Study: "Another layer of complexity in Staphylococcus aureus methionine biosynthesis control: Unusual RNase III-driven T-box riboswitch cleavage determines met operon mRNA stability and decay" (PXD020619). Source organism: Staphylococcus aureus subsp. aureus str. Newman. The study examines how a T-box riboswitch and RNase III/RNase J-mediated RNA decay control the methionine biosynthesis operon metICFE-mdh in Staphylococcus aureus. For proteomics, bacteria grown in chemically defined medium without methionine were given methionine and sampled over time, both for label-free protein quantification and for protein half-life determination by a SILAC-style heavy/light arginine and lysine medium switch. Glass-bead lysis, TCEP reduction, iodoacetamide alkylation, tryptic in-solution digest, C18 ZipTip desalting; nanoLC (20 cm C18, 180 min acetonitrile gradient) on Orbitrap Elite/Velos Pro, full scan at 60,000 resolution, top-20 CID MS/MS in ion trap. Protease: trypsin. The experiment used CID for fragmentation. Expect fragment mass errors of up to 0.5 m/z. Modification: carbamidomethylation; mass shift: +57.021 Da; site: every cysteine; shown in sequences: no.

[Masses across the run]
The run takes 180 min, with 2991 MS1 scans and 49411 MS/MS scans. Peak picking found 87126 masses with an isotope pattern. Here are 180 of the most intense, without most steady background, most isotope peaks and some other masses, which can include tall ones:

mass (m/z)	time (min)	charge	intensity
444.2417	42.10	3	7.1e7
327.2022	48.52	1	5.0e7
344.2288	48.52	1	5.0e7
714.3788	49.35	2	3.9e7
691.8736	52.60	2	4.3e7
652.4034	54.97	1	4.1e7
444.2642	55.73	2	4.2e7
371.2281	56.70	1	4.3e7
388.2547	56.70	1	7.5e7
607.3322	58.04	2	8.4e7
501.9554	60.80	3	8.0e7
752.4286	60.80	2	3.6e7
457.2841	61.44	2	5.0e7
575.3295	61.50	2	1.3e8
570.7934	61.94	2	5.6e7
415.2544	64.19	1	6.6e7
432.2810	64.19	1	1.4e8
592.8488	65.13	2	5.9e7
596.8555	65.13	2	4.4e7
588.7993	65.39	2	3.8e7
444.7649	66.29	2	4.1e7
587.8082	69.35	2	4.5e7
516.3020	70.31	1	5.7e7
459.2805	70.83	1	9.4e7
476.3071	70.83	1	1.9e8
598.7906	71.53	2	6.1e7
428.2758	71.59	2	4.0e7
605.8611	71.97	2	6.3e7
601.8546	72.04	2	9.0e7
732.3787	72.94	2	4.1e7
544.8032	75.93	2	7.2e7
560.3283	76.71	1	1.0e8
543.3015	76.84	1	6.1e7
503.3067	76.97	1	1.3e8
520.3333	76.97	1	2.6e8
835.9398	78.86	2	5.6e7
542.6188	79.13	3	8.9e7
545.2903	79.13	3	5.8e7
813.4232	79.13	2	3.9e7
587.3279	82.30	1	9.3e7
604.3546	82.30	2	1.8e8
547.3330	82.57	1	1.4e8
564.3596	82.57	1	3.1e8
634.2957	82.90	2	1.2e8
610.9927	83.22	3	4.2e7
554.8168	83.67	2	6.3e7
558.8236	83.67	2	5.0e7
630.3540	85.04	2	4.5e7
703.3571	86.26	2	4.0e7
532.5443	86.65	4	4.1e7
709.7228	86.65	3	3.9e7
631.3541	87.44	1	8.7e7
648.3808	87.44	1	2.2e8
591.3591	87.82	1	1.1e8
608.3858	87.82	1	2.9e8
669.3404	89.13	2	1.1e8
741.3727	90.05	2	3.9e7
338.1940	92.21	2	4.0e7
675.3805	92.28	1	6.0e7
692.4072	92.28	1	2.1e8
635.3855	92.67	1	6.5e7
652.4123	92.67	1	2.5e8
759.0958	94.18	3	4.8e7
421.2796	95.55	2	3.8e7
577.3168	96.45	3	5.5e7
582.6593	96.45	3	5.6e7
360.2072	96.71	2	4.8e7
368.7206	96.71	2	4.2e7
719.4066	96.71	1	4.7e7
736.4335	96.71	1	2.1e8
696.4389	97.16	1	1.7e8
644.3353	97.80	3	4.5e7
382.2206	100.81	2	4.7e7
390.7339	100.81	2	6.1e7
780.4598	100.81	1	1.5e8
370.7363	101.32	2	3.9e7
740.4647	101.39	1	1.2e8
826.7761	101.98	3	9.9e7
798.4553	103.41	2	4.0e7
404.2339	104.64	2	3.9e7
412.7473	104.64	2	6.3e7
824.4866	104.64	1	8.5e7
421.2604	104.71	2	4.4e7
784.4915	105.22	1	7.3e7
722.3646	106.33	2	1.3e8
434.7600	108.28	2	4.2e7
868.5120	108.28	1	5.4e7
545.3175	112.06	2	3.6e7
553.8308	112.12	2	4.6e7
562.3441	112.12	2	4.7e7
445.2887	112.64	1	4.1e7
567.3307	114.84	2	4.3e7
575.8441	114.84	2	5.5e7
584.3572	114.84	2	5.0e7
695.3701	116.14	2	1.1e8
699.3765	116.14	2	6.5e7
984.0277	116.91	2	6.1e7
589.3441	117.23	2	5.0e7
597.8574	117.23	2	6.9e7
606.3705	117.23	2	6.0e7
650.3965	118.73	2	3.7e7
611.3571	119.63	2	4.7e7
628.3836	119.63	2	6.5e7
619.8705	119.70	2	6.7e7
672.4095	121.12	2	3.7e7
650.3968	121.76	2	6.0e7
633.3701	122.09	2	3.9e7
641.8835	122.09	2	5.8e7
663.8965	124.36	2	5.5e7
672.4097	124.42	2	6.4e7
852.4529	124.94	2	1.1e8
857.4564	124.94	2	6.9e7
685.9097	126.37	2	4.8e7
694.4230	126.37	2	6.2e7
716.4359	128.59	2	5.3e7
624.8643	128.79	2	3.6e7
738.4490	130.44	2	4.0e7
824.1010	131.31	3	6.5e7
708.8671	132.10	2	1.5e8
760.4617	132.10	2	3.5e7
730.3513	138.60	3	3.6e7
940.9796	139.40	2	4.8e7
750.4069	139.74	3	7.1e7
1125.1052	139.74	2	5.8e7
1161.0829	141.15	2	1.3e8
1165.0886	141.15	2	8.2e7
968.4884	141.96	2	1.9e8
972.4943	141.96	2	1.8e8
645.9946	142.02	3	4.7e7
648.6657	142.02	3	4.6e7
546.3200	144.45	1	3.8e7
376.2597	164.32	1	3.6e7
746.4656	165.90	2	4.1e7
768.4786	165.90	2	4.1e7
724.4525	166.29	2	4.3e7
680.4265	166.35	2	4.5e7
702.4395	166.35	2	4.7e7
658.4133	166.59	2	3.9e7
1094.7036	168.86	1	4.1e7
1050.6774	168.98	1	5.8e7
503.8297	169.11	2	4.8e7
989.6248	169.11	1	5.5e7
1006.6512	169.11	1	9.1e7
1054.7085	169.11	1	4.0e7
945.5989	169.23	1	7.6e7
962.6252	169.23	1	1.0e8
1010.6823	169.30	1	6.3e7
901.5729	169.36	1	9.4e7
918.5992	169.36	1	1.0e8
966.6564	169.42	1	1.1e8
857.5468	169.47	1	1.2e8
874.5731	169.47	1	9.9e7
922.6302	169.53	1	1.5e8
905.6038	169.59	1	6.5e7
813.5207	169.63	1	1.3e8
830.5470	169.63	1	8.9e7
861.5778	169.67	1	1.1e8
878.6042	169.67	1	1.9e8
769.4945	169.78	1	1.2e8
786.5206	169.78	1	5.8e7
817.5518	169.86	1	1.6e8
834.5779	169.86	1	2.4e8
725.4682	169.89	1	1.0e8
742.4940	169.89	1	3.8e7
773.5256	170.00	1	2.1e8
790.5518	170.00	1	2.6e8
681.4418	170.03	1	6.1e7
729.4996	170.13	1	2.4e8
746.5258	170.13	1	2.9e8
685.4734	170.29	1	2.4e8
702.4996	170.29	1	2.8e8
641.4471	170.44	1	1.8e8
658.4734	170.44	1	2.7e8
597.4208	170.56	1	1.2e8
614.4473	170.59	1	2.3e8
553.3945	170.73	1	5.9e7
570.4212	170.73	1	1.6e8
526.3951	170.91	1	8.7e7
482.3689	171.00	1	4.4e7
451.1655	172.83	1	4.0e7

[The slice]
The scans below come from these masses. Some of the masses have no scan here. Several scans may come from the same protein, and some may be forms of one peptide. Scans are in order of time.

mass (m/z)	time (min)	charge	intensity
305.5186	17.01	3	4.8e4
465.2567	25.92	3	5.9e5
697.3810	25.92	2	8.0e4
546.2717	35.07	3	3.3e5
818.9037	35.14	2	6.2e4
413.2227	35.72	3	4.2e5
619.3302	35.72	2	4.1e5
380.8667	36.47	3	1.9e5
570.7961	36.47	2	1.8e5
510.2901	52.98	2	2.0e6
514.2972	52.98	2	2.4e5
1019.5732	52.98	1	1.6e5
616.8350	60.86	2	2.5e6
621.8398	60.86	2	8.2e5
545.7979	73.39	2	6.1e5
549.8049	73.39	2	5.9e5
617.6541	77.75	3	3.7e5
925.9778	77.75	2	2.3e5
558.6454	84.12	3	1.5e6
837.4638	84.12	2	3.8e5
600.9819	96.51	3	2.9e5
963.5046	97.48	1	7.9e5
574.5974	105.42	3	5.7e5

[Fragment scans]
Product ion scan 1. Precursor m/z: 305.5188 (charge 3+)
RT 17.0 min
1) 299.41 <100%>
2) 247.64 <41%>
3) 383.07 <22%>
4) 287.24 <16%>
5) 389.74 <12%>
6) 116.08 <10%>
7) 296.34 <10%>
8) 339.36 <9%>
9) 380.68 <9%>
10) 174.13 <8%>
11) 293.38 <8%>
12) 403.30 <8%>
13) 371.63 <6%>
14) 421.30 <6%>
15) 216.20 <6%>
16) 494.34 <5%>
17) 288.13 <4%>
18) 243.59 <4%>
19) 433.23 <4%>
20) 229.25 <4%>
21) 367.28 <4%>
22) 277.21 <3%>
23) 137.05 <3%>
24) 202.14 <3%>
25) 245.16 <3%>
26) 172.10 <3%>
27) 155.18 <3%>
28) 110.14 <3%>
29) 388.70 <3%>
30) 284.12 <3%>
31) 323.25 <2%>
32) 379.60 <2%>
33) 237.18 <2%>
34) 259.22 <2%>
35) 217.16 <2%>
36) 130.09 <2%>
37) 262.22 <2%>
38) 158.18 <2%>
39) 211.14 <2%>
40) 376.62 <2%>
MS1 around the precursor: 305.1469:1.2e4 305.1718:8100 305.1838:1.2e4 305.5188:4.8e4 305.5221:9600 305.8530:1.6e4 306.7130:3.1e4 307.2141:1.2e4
What each peak is:
110.14: immonium H
155.18: y1+
247.64: y4++
299.41: p-H2O+++
380.68: b6++ or y6-H2O++
389.74: y6++
421.30: b3+
494.34: y4+
Possible peptides:
* K(+8)FHPLEK(+8)	probable
Protein: Arginine repressor (argR, A6QH66)

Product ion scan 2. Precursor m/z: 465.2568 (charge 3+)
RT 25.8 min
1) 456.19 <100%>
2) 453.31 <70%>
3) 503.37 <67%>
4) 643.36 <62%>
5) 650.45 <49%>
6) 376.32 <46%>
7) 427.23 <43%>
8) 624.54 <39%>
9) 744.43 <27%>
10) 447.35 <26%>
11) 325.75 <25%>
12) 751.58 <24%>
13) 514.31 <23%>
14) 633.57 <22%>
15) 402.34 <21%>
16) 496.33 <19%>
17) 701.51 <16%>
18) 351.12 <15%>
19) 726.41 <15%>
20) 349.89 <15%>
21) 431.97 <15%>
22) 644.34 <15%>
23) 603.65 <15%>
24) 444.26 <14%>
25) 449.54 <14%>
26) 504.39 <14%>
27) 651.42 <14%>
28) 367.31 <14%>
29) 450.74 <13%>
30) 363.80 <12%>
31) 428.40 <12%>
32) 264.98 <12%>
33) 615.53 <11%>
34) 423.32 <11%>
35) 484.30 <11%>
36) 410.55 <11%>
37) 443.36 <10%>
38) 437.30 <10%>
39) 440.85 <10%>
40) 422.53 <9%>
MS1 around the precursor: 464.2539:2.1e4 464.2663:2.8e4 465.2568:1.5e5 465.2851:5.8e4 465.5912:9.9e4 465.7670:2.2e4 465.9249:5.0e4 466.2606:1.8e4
What each peak is:
325.75: y5++
376.32: y6++
402.34: y3+
427.23: b5+
428.40: b5+ iso1
437.30: b9-H2O++
440.85: y7++
484.30: y8++
496.33: b6-H2O+
503.37: y4+
504.39: y4+ iso1
514.31: b6+
615.53: b12-H2O++
624.54: b12++
643.36: b7+
644.34: b7+ iso1
650.45: y5+
651.42: y5+ iso1
726.41: b8-H2O+
744.43: b8+
751.58: y6+
Possible peptides:
* RGGGVSETFTVRK	confident
Protein: Large ribosomal subunit protein bL19 (rplS, A6QGE1)

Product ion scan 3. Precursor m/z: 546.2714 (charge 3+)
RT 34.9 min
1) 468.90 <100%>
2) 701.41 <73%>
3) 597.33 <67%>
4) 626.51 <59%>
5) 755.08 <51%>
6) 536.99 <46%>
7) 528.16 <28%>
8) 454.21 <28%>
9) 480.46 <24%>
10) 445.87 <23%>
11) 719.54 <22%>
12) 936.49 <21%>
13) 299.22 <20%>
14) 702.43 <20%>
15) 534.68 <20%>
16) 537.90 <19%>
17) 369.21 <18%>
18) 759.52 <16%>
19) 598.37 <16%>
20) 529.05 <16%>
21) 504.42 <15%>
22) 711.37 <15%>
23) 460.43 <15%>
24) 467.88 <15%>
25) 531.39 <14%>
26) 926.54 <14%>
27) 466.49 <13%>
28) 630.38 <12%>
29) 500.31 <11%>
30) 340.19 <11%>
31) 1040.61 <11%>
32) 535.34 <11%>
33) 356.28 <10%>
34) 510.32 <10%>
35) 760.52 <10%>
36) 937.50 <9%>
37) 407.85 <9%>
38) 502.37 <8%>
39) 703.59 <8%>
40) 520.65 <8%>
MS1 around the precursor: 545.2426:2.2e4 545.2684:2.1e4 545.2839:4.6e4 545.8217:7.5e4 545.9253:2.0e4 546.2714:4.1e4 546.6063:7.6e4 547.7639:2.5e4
What each peak is:
299.22: y5++
356.28: y6++
369.21: y3+
468.90: y9++
500.31: y4+
504.42: y10++
520.65: b11++
597.33: y5+
598.37: y5+ iso1
626.51: y12++
630.38: b6+
701.41: b7+
702.43: b7+ iso1
711.37: y6+
719.54: y14++
755.08: y15++
926.54: b10+
936.49: y9+
937.50: y9+ iso1
1040.61: b11+
Possible peptides:
* KAGEPFAPGANPMHGR	confident
Protein: Formate acetyltransferase (pflB, Q99WZ7)

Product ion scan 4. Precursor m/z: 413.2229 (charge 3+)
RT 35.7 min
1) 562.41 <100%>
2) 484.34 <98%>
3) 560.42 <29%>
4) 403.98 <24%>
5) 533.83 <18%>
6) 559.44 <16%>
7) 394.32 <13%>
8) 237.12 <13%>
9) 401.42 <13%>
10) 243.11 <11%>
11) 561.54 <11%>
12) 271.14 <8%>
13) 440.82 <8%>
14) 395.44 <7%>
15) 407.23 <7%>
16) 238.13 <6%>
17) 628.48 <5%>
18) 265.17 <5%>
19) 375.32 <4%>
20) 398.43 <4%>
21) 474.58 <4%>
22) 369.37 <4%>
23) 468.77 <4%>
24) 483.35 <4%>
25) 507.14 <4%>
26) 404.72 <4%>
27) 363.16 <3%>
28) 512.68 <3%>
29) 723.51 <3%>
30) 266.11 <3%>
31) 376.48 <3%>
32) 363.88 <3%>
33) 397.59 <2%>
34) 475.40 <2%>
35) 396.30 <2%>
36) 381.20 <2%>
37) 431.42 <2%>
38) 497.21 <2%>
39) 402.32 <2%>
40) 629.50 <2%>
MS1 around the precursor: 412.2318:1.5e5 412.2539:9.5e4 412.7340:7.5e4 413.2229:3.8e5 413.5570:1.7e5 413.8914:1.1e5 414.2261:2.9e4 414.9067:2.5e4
Compared with scan 2, the neutral mass is about 156.10 Da lighter. Shared peaks include that scan's y7++ and y8++. Shifted by that mass: scan 2's b5+ to 271.14 (b4+ here).
What each peak is:
271.14: b4+
394.32: y11+++
440.82: y7++
484.34: y8++
533.83: y9++
562.41: y10++
Possible peptides:
* GGGVSETFTVRK	confident
Protein: Large ribosomal subunit protein bL19 (rplS, A6QGE1)

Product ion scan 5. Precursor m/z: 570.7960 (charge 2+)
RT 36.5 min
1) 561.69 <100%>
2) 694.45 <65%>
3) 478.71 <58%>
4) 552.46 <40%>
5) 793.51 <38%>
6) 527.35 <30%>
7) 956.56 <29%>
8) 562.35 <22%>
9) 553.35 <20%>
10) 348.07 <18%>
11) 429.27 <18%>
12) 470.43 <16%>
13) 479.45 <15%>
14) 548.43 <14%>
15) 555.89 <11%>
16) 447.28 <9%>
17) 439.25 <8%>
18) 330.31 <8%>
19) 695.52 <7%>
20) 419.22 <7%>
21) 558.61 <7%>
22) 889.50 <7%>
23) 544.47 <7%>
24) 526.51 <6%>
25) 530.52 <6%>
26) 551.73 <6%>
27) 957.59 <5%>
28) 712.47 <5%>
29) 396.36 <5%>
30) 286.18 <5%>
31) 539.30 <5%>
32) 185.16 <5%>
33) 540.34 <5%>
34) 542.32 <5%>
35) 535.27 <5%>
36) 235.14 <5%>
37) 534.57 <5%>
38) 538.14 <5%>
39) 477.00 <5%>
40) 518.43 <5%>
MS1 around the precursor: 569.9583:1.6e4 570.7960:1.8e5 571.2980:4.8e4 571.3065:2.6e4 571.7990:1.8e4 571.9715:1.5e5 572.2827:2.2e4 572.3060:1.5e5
What each peak is:
330.31: b3-H2O+
348.07: b3+ or y5++
419.22: a4+
429.27: y3+
447.28: b4+
478.71: y7++ or b8++
527.35: y8++
561.69: p-H2O++
694.45: y5+
695.52: y5+ iso1
712.47: b6+
793.51: y6+
956.56: y7+ or b8+
Possible peptides:
* SPYVQHMLR(+10)	confident
Protein: Putative NAD(P)H nitroreductase SAV2523 (SAV2523, Q99RB2)

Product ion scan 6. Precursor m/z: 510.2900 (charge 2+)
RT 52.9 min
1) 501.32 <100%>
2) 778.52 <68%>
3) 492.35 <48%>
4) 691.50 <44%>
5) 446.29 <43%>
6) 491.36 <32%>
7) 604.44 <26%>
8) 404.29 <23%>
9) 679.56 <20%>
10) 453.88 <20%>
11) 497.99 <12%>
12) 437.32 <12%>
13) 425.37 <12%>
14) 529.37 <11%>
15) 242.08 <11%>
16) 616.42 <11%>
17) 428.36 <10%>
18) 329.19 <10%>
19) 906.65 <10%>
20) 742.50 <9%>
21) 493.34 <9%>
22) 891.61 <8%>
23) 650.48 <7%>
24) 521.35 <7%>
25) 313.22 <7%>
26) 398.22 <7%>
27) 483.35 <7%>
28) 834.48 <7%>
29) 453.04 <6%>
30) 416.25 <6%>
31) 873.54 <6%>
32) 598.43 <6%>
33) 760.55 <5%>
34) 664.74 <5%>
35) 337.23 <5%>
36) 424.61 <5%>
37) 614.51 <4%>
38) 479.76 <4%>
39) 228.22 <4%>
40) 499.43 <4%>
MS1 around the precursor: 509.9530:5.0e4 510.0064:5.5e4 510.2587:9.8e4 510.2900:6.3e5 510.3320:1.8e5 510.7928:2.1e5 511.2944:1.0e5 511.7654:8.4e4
What each peak is:
242.08: b3+
329.19: b4+
337.23: y7-H2O++
398.22: b5-H2O+
404.29: y4+
416.25: b5+
446.29: y9++
491.36: y5+
501.32: p-H2O++
529.37: b6+
598.43: b7-H2O+
604.44: y6+
616.42: b7+
691.50: y7+
760.55: y8-H2O+
778.52: y8+
891.61: y9+
Possible peptides:
* GALSSLSSVAK	confident
Protein: Formate acetyltransferase (pflB, Q99WZ7)

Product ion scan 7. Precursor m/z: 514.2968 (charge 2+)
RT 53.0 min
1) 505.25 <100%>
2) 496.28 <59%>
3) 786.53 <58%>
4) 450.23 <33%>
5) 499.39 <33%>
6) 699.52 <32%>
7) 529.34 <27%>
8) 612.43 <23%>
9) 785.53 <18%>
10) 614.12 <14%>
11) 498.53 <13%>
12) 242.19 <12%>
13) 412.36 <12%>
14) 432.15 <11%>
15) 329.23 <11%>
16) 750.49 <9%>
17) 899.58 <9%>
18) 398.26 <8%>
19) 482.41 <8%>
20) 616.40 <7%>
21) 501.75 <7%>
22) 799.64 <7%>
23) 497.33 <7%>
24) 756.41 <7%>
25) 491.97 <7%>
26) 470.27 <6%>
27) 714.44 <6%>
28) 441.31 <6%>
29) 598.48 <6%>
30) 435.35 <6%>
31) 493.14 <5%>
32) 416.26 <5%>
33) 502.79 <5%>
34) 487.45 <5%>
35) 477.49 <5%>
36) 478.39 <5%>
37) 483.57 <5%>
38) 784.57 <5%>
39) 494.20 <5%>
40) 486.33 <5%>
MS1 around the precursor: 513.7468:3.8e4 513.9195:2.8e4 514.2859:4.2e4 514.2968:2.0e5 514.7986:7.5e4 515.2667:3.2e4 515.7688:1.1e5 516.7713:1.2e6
Compared with scan 6, the neutral mass is about 8.01 Da heavier. Shared peaks include scan 6's b3+, b4+, b5+, b6+ and b7+. Moved by the same mass: that scan's y4+ to 412.36, y5+ to 499.39, y6+ to 612.43, y7+ to 699.52, y8+ to 786.53.
What each peak is:
242.19: b3+
329.23: b4+
398.26: b5-H2O+
412.36: y4+
416.26: b5+
450.23: y9++
482.41: y5-NH3+
499.39: y5+
505.25: p-H2O++
529.34: b6+
598.48: b7-H2O+
612.43: y6+
616.40: b7+
699.52: y7+
784.57: b9-H2O+
786.53: y8+
899.58: y9+
Possible peptides:
* GALSSLSSVAK(+8)	confident
Protein: Formate acetyltransferase (pflB, Q99WZ7)

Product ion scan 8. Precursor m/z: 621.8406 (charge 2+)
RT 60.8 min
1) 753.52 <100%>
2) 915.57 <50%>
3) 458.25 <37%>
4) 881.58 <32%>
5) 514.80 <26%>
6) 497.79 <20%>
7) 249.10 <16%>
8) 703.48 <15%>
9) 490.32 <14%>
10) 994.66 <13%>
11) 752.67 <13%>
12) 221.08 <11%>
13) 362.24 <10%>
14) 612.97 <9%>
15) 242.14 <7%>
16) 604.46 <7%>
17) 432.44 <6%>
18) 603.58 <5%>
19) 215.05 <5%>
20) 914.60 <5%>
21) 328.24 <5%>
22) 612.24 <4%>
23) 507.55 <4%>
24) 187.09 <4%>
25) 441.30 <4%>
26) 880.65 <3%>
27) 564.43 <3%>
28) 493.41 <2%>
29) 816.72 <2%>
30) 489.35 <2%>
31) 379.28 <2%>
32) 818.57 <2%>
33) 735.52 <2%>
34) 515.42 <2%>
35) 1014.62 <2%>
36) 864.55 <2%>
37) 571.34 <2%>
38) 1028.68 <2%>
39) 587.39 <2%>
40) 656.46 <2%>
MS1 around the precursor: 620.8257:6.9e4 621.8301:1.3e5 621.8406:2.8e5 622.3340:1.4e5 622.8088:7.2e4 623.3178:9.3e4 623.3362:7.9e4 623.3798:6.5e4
What each peak is:
221.08: a2+
249.10: b2+
362.24: b3+
441.30: y7++
490.32: b4+
497.79: y8++
571.34: y9++
587.39: b5+
612.97: p-H2O++
656.46: y5+
735.52: y6-H2O+
753.52: y6+
864.55: y7-NH3+
881.58: y7+
994.66: y8+
Possible peptides:
* TFIQPTQELR(+10)	confident
Protein: Amidophosphoribosyltransferase (purF, P65831)

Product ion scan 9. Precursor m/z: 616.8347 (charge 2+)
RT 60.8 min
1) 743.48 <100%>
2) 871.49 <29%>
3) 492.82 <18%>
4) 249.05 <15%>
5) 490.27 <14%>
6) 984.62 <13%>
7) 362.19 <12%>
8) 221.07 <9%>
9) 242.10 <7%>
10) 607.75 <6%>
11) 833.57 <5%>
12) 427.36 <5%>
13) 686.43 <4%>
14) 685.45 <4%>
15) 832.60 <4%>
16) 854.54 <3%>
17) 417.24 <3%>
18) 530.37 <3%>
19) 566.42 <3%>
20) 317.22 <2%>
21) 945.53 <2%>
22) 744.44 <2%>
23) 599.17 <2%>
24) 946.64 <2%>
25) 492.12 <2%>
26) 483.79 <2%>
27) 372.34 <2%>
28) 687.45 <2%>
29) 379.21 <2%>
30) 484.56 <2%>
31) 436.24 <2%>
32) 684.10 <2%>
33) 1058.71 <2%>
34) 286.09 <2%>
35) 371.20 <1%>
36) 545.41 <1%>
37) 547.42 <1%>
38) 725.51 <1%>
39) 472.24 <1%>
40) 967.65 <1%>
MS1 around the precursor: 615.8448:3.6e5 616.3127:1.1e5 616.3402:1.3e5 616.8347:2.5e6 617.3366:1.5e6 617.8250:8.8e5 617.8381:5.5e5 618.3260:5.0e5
Compared with scan 8, the neutral mass is about 10.01 Da lighter. Recurring here: scan 8's b2+, b3+ and b4+. Moved by the same mass, divided by the ion's charge: that scan's y6+ to 743.48, y7+ to 871.49, y8+ to 984.62, y8++ to 492.82, y9++ to 566.42.
What each peak is:
221.07: a2+
249.05: b2+
362.19: b3+
417.24: y3+
427.36: y7-H2O++
472.24: b4-H2O+
490.27: b4+
492.82: y8++
566.42: y9++
607.75: p-H2O++
743.48: y6+
744.44: y6+ iso1
854.54: y7-NH3+
871.49: y7+
945.53: b8+
984.62: y8+
Possible peptides:
* TFIQPTQELR	confident
Protein: Amidophosphoribosyltransferase (purF, P65831)

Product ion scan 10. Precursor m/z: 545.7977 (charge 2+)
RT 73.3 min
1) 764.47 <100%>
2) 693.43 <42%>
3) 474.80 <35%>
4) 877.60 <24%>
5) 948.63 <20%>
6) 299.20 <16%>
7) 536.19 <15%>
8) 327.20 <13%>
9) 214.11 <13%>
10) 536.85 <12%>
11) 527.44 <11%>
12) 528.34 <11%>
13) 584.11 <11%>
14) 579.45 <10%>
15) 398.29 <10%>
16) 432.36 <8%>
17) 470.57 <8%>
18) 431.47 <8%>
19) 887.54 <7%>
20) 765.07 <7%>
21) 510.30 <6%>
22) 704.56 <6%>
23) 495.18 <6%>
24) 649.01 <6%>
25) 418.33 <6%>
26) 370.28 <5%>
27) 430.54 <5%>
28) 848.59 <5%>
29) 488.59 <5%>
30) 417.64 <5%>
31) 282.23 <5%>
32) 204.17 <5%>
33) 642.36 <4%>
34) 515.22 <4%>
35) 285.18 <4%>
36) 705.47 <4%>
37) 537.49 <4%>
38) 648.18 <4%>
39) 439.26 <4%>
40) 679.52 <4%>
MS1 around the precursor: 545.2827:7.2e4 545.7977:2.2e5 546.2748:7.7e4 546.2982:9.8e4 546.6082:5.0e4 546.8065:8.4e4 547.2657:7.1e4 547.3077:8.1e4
What each peak is:
204.17: y2+
214.11: b3+
299.20: a4+ or y3-H2O+
327.20: b4+
370.28: a5+
398.29: b5+
432.36: y4+
439.26: y8++
474.80: y9++
510.30: y10++
536.85: p-H2O++
579.45: y5+
642.36: b7-NH3+
693.43: y6+
764.47: y7+
877.60: y8+
887.54: b9+
948.63: y9+
Possible peptides:
* AAALANFDLGK	possible
* AAAIANFDLGK	possible
I/L variants: identical fragment masses.
Protein: Fumarate hydratase class II (fumC, P64172)

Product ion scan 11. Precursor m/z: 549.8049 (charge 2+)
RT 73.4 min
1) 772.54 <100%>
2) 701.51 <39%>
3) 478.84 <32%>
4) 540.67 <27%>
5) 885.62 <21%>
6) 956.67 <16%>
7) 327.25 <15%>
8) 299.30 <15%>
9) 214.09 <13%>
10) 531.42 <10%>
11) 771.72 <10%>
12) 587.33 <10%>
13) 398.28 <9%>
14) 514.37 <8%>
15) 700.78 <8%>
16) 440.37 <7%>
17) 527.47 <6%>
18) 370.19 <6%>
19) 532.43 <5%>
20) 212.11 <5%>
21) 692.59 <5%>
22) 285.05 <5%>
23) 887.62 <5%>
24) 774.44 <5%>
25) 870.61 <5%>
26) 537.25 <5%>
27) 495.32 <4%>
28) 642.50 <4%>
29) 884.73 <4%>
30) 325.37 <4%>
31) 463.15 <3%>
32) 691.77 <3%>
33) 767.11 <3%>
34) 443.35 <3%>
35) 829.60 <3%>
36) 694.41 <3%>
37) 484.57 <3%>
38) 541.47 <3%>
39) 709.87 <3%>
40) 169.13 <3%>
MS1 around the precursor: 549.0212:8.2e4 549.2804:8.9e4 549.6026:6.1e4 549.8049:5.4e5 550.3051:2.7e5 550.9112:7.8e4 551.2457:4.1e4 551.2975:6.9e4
What each peak is:
212.11: y2+
214.09: b3+
299.30: a4+
325.37: y3+
327.25: b4+
398.28: b5+
440.37: y4+
443.35: y8++
478.84: y9++
495.32: b6-NH3+
514.37: y10++
540.67: p-H2O++
587.33: y5+
642.50: b7-NH3+
701.51: y6+
772.54: y7+
774.44: b8+
870.61: b9-NH3+
885.62: y8+
887.62: b9+
956.67: y9+
Possible peptides:
* AAALANFDLGK(+8)	possible
* AAAIANFDLGK(+8)	possible
I/L variants: identical fragment masses.
Protein: Fumarate hydratase class II (fumC, P64172)

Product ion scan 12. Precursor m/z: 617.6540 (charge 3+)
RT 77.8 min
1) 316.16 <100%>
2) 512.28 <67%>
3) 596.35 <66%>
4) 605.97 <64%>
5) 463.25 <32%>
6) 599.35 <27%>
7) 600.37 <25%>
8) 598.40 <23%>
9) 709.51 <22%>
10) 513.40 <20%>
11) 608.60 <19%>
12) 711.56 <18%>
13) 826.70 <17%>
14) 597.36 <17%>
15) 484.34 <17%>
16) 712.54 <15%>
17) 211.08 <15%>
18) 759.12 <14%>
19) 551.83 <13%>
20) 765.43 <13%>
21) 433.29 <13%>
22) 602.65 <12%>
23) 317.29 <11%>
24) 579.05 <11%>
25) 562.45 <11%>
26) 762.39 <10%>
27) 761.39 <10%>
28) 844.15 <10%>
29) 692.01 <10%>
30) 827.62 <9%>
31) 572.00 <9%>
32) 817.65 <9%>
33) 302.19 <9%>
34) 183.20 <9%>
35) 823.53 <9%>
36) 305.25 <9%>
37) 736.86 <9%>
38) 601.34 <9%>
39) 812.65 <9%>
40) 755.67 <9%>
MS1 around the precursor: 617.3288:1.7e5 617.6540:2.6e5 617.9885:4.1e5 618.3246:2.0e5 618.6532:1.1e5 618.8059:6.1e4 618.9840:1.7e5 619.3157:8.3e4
What each peak is:
305.25: y3+
433.29: y4+
572.00: b10++
596.35: y5+
597.36: y5+ iso1
598.40: b5+
709.51: y6+
711.56: b6+
817.65: b14++
823.53: y7+
844.15: b15-H2O++
Possible peptides:
* KINELLDSDNLYQSAK	confident
Protein: Uncharacterized protein (NWMN_2223, A0A0H3KA32)

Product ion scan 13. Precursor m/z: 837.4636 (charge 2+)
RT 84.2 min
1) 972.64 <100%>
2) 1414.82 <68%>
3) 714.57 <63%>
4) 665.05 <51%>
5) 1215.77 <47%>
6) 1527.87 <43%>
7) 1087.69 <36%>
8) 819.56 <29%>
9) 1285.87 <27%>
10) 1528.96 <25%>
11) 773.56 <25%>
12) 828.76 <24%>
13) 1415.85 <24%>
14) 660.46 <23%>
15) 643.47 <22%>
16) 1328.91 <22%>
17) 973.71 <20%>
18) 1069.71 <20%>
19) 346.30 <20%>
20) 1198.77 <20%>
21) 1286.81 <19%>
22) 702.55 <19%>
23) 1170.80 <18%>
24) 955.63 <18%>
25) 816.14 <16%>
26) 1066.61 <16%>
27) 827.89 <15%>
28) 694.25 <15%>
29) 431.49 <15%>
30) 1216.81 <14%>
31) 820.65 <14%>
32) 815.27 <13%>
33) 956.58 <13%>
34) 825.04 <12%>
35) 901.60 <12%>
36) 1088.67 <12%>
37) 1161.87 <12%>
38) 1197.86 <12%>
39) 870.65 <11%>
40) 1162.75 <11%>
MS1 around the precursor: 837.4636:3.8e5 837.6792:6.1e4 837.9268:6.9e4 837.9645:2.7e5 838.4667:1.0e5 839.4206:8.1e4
What each peak is:
346.30: b3+
431.49: a4+
643.47: y5-NH3+ or b11++
660.46: y5+
665.05: y11++
702.55: b6+
714.57: y12++
773.56: y6+
828.76: p-H2O++
901.60: b8+
955.63: y8-NH3+
956.58: y8-NH3+ iso1
972.64: y8+
973.71: y8+ iso1
1069.71: y9-H2O+
1087.69: y9+
1088.67: y9+ iso1
1170.80: b10+
1198.77: y10-NH3+
1215.77: y10+
1216.81: y10+ iso1
1285.87: b11+
1286.81: b11+ iso1
1328.91: y11+
1414.82: b12+
1415.85: b12+ iso1
1527.87: b13+
1528.96: b13+ iso1
Possible peptides:
* FVVIQDQALRDELK	confident
Protein: Putative NAD(P)H nitroreductase SAV2523 (SAV2523, Q99RB2)

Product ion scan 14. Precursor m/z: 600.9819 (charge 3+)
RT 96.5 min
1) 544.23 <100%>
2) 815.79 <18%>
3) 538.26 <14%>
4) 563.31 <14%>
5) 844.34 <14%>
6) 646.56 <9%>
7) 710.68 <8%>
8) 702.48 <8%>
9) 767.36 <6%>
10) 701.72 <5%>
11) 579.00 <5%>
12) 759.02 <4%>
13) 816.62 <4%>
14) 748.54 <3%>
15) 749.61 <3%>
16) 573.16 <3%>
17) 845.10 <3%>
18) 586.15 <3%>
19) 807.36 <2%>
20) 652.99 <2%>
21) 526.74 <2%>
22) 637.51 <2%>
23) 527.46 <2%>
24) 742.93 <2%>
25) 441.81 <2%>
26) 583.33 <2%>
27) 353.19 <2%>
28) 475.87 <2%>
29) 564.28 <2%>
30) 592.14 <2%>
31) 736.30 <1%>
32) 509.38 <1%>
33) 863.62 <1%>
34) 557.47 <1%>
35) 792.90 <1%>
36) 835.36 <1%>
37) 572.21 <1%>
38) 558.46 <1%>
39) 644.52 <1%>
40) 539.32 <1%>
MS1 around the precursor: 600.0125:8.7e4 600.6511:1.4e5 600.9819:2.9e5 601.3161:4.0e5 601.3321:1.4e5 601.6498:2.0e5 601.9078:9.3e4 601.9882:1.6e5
What each peak is: none
Possible peptides: not identified

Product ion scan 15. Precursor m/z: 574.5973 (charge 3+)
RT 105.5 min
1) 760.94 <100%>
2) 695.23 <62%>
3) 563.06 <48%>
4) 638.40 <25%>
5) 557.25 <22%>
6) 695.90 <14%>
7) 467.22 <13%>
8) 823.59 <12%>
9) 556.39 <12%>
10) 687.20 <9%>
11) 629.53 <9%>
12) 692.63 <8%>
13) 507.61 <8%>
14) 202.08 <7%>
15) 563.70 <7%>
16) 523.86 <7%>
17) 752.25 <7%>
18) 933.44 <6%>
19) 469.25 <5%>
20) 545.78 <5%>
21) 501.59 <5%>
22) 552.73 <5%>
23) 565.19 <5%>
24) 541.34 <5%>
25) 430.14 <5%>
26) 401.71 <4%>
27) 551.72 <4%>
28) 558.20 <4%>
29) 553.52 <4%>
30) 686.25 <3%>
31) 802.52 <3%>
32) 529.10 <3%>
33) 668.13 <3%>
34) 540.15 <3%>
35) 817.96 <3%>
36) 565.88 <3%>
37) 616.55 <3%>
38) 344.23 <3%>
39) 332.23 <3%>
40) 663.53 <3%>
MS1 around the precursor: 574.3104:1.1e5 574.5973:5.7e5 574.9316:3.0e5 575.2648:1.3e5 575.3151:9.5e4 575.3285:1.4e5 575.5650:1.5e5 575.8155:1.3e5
What each peak is:
202.08: b2+
332.23: y2+
401.71: y6++
430.14: b4-NH3+
467.22: y7++
469.25: y3+
507.61: y12+++
523.86: y8++
557.25: b5-H2O+
629.53: y10-H2O++
638.40: y10++
695.23: y11++
760.94: y12++
802.52: y6+
817.96: y13++
933.44: y7+
Possible peptides:
* SNMNQTIMDAFHFR(+10)	confident
Protein: Putative NAD(P)H nitroreductase SAV2523 (SAV2523, Q99RB2)

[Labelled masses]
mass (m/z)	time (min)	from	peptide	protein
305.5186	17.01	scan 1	K(+8)FHPLEK(+8)	argR
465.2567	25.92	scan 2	RGGGVSETFTVRK	rplS
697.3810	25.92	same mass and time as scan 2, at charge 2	RGGGVSETFTVRK	rplS
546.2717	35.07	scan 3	KAGEPFAPGANPMHGR	pflB
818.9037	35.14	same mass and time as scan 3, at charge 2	KAGEPFAPGANPMHGR	pflB
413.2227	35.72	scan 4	GGGVSETFTVRK	rplS
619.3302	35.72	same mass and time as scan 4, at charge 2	GGGVSETFTVRK	rplS
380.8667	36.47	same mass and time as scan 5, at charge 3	SPYVQHMLR(+10)	SAV2523
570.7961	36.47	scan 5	SPYVQHMLR(+10)	SAV2523
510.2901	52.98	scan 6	GALSSLSSVAK	pflB
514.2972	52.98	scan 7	GALSSLSSVAK(+8)	pflB
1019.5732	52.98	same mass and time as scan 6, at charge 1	GALSSLSSVAK	pflB
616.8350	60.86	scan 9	TFIQPTQELR	purF
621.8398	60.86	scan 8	TFIQPTQELR(+10)	purF
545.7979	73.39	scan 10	AAALANFDLGK (I or L uncertain)	fumC
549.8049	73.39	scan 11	AAALANFDLGK(+8) (I or L uncertain)	fumC
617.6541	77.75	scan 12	KINELLDSDNLYQSAK	Uncharacterized protein (A0A0H3KA32)
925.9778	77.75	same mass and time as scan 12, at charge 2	KINELLDSDNLYQSAK	Uncharacterized protein (A0A0H3KA32)
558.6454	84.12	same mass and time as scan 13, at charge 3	FVVIQDQALRDELK	SAV2523
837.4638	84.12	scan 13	FVVIQDQALRDELK	SAV2523
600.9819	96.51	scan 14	unknown	-
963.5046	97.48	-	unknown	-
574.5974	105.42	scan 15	SNMNQTIMDAFHFR(+10)	SAV2523

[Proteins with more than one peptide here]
- Scans 2 and 4: 2 peptides of Large ribosomal subunit protein bL19 (rplS, A6QGE1). These scans cover residues 53-65 of its 116 residues.
- Scans 3, 6 and 7: 2 peptides of Formate acetyltransferase (pflB, Q99WZ7). These scans cover residues 619-634 and 638-648 of its 749 residues.
- Scans 5, 13 and 15: 3 peptides of Putative NAD(P)H nitroreductase SAV2523 (SAV2523, Q99RB2). These scans cover residues 2-15, 53-66 and 95-103 of its 223 residues.